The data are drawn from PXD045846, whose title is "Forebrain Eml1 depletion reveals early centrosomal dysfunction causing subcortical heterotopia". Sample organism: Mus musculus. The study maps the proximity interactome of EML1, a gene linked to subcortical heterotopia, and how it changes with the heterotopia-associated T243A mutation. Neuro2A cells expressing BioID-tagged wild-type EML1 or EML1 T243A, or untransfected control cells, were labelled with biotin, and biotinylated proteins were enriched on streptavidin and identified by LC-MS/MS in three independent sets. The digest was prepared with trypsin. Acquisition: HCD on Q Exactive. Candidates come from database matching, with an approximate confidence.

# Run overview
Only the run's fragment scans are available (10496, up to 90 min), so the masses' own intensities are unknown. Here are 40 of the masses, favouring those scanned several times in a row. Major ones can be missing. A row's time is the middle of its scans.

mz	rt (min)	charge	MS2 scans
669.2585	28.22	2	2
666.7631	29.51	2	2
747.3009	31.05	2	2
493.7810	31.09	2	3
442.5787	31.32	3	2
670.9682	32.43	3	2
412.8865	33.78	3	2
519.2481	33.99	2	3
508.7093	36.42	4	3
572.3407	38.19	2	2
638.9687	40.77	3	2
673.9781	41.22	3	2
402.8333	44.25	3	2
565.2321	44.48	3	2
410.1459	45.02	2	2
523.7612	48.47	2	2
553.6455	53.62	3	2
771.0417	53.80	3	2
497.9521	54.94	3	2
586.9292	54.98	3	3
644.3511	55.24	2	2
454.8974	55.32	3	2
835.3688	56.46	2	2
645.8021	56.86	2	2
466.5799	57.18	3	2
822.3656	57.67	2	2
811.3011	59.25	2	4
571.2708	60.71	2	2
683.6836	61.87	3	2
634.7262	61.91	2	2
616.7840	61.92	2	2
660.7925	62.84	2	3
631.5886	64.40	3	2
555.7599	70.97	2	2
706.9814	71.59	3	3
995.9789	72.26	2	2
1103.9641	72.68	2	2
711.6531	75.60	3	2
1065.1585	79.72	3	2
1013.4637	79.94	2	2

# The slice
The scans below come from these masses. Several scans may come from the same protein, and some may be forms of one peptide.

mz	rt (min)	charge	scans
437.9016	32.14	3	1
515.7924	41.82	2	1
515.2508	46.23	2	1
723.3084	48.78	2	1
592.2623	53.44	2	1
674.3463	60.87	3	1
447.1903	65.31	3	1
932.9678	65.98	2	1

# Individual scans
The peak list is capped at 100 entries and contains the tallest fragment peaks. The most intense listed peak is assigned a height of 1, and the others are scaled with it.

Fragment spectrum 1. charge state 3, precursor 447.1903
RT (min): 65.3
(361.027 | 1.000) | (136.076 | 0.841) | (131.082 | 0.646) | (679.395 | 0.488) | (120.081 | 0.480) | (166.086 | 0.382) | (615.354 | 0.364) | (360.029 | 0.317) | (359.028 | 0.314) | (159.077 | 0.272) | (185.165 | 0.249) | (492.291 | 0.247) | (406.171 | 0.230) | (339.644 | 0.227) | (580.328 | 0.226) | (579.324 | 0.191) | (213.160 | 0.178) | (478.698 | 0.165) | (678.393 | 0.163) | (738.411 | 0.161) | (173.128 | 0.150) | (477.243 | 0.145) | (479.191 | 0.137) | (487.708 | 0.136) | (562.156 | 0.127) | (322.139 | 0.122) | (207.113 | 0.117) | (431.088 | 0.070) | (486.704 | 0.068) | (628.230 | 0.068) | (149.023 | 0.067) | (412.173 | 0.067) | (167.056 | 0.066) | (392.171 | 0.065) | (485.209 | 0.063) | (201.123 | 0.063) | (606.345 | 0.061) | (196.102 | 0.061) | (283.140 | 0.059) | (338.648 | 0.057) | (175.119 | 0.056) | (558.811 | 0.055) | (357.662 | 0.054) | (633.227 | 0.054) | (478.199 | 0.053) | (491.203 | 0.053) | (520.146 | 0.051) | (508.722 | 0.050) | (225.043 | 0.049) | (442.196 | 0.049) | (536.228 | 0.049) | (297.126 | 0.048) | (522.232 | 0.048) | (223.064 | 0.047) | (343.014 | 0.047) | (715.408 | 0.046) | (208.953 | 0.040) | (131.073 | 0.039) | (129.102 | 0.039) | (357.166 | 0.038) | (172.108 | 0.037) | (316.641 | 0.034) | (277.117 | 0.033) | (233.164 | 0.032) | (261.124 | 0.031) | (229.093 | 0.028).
Putative peptide: unknown

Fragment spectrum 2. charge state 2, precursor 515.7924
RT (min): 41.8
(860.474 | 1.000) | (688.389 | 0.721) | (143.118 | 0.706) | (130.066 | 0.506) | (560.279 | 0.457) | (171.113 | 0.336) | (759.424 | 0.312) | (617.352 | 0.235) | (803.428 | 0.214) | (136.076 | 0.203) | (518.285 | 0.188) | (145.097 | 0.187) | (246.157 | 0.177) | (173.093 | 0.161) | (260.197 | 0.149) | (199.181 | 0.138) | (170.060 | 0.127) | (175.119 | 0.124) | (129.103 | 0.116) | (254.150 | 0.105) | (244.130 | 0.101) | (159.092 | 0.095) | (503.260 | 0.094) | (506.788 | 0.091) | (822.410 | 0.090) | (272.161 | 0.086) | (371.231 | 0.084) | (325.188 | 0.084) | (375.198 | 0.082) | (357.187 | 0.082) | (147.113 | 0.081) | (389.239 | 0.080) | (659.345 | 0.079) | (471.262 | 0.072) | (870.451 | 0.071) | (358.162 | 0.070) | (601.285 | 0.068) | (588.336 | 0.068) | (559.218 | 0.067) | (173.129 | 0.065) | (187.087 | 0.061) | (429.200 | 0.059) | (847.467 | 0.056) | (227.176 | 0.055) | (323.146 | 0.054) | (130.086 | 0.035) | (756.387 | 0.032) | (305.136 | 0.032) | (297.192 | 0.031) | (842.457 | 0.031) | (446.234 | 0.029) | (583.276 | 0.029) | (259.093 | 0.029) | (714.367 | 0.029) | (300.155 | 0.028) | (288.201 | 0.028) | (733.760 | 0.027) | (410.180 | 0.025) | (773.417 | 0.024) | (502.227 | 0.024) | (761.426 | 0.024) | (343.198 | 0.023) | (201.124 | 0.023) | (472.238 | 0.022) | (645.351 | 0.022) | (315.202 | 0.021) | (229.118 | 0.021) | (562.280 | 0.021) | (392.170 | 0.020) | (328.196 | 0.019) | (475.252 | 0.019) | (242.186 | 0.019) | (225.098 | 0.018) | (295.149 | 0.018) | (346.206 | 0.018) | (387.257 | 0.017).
Putative peptide: VATAADLELK
Match probability: 99%
Interpreted peaks: y1 +K at 147.113, y2 +L at 260.197, y3 +E at 389.239, y5 +DL at 617.352, y6 +A at 688.389, y7 +A at 759.424, y8 +T at 860.474, b2 +VA at 171.113, b3 +T at 272.161, b4 +A at 343.198, y1-H2O at 129.103, y1-NH3 at 130.086, y2-H2O at 242.186, y3-H2O at 371.231, y8-H2O at 842.457, b3-H2O at 254.150, b4-H2O at 325.188, a2 at 143.118, a4 at 315.202, precursor-H2O++ at 506.788, int AT-CO at 145.097, int AT at 173.093, int DL-CO at 201.124, int DL at 229.118, int ATA at 244.130, int ADL at 300.155, int DLE at 358.162, int ADLE at 429.200

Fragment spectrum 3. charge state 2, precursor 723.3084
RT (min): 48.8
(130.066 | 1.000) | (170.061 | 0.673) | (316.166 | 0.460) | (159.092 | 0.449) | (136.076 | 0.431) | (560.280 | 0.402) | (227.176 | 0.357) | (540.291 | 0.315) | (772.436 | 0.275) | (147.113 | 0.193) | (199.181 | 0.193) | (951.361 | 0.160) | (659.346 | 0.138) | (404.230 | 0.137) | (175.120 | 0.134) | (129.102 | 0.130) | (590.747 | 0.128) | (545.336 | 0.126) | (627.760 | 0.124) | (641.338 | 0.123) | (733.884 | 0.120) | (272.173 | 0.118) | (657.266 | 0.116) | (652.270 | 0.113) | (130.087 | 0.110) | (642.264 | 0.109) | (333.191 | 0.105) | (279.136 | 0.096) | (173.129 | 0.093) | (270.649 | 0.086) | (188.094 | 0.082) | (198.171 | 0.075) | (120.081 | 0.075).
Putative peptide: unidentified

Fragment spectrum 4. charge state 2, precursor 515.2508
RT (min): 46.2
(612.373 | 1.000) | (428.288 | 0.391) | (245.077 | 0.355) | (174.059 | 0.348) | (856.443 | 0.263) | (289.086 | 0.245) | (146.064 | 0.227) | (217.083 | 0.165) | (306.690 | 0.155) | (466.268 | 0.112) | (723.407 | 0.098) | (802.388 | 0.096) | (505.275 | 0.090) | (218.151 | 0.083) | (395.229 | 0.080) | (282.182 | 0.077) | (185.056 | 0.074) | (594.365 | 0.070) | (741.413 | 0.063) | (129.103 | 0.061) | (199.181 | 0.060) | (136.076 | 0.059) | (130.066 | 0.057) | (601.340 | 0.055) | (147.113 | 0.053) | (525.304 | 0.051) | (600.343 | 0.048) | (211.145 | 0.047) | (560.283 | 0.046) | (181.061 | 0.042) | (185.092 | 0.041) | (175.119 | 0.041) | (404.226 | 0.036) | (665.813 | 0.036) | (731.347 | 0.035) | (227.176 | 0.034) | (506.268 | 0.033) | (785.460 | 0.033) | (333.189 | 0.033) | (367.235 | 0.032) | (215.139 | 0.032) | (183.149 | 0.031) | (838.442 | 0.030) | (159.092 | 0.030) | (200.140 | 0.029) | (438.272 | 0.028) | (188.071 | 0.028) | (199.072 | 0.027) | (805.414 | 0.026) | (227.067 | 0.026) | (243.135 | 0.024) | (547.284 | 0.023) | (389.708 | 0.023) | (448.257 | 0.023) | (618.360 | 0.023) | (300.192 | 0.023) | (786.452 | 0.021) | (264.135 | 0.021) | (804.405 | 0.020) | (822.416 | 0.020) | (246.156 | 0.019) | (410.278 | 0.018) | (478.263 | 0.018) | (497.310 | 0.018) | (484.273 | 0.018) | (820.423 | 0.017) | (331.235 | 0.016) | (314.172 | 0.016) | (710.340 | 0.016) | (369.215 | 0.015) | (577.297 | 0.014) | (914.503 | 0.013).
Putative peptide: (ac)-MDEPSPLAK
Match probability: 99%
Interpreted peaks: y1 +K at 147.113, y2 +A at 218.151, y3 +L at 331.235, y4 +P at 428.288, y6 +PS at 612.373, y6++ at 306.690, y7 +E at 741.413, y8 +D at 856.443, b1 +(ac)-M at 174.059, b2 +D at 289.086, y1-H2O at 129.103, y2-H2O at 200.140, y4-H2O at 410.278, y5-H2O at 497.310, y6-H2O at 594.365, y7-H2O at 723.407, a1 at 146.064, int PL-CO at 183.149, int PS at 185.092, int PL at 211.145, int DE-CO at 217.083, int DE-H2O at 227.067, int DE at 245.077, int PLA at 282.182, int SPLA at 369.215, int PSPL at 395.229, int PSPLA at 466.268

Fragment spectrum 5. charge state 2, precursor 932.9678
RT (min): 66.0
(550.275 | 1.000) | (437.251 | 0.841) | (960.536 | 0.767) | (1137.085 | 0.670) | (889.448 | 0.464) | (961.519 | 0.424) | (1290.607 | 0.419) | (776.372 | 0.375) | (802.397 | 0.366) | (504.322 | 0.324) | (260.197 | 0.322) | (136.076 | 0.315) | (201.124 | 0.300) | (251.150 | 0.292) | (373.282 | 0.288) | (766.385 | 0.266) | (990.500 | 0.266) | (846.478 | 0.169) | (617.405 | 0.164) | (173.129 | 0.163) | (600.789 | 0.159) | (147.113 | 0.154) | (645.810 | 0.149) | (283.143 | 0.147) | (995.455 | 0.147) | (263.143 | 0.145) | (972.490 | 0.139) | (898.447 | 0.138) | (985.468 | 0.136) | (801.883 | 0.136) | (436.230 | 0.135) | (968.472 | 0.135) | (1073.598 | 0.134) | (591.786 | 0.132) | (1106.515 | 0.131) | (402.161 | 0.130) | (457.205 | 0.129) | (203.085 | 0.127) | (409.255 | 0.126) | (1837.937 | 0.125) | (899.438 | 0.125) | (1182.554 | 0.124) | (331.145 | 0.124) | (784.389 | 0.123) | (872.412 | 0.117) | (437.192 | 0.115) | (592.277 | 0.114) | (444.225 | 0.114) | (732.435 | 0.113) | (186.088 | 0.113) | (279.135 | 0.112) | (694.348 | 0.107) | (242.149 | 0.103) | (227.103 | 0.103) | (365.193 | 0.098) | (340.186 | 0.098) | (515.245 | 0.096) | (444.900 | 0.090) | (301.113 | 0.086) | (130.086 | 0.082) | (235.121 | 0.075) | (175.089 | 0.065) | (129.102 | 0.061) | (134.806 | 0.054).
Putative peptide: IHNANPELTDGQIQAML
Match probability: 99%
Interpreted peaks: y2 +ML at 263.143, b2 +IH at 251.150, b3 +N at 365.193, b4 +A at 436.230, b5 +N at 550.275, b7 +PE at 776.372, b8 +L at 889.448, b9 +T at 990.500, b12 +DGQ at 1290.607, b12++ at 645.810, b14++ +IQ at 766.385, b15++ +A at 801.883, y4-H2O at 444.225, b8-NH3 at 872.412, b9-H2O at 972.490, int DGQ at 301.113, int QAM at 331.145, int PEL at 340.186, int TDGQ at 402.161, int HNAN at 437.192

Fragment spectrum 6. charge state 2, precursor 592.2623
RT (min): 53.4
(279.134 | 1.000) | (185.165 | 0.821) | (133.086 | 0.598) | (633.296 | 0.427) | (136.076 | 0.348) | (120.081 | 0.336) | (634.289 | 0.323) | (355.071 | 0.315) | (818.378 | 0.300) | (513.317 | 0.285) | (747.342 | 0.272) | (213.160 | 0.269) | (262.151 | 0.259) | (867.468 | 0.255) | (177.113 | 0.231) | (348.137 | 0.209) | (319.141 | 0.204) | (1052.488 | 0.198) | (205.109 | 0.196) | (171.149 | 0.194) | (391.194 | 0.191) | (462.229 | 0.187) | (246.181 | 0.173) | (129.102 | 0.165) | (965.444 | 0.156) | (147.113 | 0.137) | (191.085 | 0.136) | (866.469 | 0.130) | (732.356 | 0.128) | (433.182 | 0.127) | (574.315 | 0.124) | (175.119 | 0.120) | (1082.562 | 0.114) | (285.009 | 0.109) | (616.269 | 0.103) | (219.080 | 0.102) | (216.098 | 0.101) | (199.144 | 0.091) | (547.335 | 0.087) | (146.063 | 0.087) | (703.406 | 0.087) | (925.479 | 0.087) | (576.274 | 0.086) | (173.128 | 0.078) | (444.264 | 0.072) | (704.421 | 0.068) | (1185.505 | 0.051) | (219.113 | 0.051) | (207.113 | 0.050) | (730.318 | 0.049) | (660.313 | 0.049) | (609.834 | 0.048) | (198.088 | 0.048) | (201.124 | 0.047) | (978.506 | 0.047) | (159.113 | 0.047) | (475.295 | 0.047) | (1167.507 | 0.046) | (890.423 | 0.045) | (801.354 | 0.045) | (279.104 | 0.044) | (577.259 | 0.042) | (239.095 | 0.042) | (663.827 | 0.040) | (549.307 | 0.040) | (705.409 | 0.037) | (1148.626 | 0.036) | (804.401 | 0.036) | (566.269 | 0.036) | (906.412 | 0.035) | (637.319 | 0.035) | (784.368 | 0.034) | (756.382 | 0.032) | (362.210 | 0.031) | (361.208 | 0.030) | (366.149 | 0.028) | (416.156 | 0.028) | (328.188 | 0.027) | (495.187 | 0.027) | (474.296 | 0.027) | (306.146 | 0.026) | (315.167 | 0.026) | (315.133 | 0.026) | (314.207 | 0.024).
Putative peptide: MSFASNLNHY
Match probability: 99%
Interpreted peaks: y2 +HY at 319.141, y3 +N at 433.182, y5 +NL at 660.313, y6 +S at 747.342, y7 +A at 818.378, y8 +F at 965.444, y9 +S at 1052.488, b2 +MS at 219.080, b3 +F at 366.149, y3-NH3 at 416.156, y6-NH3 at 730.318, y7-NH3 at 801.354, b3-H2O at 348.137, a2 at 191.085, int SFA at 306.146, int SNL at 315.167, imm(F) at 120.081, imm(Y) at 136.076

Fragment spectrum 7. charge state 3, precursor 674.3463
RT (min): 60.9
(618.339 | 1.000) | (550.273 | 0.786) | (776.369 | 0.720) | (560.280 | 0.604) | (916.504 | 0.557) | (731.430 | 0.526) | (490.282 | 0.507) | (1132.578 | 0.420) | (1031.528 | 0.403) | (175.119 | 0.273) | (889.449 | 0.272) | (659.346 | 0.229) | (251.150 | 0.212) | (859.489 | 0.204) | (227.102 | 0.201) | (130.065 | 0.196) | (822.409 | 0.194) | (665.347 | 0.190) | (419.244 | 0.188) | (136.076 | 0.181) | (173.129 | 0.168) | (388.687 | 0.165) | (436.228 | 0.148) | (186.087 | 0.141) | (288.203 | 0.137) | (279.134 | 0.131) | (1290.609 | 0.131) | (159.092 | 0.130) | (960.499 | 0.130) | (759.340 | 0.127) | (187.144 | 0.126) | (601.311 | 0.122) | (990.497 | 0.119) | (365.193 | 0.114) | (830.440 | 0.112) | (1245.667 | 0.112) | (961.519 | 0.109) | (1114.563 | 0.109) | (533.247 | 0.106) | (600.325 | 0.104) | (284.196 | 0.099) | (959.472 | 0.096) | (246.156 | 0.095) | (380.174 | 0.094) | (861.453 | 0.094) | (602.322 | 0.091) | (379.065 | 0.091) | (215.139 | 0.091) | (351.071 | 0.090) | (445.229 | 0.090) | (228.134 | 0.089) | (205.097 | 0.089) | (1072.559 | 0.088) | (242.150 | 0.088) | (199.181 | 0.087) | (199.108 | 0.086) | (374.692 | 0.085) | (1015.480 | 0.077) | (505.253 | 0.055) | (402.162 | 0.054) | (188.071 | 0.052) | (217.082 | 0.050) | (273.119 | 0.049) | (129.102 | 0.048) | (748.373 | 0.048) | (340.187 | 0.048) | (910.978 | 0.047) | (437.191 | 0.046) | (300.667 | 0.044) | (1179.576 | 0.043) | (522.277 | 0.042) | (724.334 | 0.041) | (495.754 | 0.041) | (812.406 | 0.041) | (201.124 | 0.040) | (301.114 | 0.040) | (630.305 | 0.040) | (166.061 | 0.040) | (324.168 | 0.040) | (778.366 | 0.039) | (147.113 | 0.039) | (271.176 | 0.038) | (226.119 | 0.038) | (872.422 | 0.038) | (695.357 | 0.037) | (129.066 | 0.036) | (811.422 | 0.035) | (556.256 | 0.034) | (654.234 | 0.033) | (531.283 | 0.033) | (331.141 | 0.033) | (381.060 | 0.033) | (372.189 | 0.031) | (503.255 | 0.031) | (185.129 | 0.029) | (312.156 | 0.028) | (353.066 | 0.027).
Relative to scan 5, this peptide measures about 156.10 Da heavier. The peaks in common include scan 5's b2, b3, b4, b5, b7, b8, b9 and b12. Shifted by that mass: that scan's y2 to 419.244 (y3 here).
Putative peptide: IHNANPELTDGQIQAMLR
Match probability: 99%
Interpreted peaks: y1 +R at 175.119, y2 +L at 288.203, y3 +M at 419.244, y4 +A at 490.282, y5 +Q at 618.339, y6 +I at 731.430, y7 +Q at 859.489, y8 +G at 916.504, y9 +D at 1031.528, y10 +T at 1132.578, y11 +L at 1245.667, b2 +IH at 251.150, b3 +N at 365.193, b4 +A at 436.228, b5 +N at 550.273, b6++ +P at 324.168, b7 +E at 776.369, b7++ at 388.687, b8 +L at 889.449, b8++ at 445.229, b9 +T at 990.497, b9++ at 495.754, b12 +DGQ at 1290.609, y2-NH3 at 271.176, y5-NH3 at 601.311, y10-H2O at 1114.563, b5-NH3 at 533.247, b6-NH3 at 630.305, b7-NH3 at 759.340, b7-NH3++ at 380.174, b8-NH3 at 872.422, a5 at 522.277, a7 at 748.373, a8 at 861.453, int NA at 186.087, int LT-CO at 187.144, int PE-CO at 199.108, int LT at 215.139, int TD at 217.082, int PE at 227.102, int QI at 242.150, int DGQ at 301.114, int QAM at 331.141, int PEL at 340.187, int TDGQ at 402.162, int HNAN at 437.191

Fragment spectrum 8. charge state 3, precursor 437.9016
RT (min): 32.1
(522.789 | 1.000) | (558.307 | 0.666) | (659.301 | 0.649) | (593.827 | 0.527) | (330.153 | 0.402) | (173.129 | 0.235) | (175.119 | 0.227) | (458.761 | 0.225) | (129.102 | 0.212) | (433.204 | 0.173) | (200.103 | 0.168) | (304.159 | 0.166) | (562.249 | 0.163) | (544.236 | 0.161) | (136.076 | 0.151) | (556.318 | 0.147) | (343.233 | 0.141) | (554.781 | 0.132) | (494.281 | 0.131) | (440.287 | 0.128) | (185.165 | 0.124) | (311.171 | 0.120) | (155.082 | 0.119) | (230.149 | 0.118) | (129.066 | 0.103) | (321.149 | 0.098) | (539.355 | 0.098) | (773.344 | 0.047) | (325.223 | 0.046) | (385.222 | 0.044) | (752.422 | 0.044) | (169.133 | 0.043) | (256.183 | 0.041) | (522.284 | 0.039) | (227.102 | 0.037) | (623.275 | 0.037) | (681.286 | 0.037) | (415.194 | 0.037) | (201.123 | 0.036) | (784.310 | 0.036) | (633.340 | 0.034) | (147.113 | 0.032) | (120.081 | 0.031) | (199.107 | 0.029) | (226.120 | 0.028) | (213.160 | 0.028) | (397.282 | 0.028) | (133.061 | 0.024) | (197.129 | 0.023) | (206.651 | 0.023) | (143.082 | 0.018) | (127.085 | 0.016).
Putative peptide: TKIPVNPEEER
Match probability: 99%
Interpreted peaks: y1 +R at 175.119, y2 +E at 304.159, y3 +E at 433.204, y4 +E at 562.249, y5 +P at 659.301, y5++ at 330.153, y6 +N at 773.344, b2 +TK at 230.149, b3 +I at 343.233, b4 +P at 440.287, b5 +V at 539.355, y3-H2O at 415.194, y4-H2O at 544.236, y5-H2O++ at 321.149, b3-H2O at 325.223, int PVN at 311.171

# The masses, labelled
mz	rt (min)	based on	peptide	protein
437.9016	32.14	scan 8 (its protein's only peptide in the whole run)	TKIPVNPEEER	Rbm34 (rests on one peptide)
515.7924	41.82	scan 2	VATAADLELK	Ecpas
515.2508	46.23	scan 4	(ac)-MDEPSPLAK	Acaca
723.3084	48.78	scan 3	not assigned	-
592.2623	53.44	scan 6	MSFASNLNHY	Acaca
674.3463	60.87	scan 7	IHNANPELTDGQIQAMLR	Acaca
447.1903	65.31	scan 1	not assigned	-
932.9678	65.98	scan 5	IHNANPELTDGQIQAML	Acaca

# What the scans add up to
- Scans 4, 5, 6 and 7: 4 peptides of Acetyl-CoA carboxylase 1 (Acaca, Q5SWU9). These scans cover residues 1-9, 1199-1208 and 2231-2248 of its 2345 residues.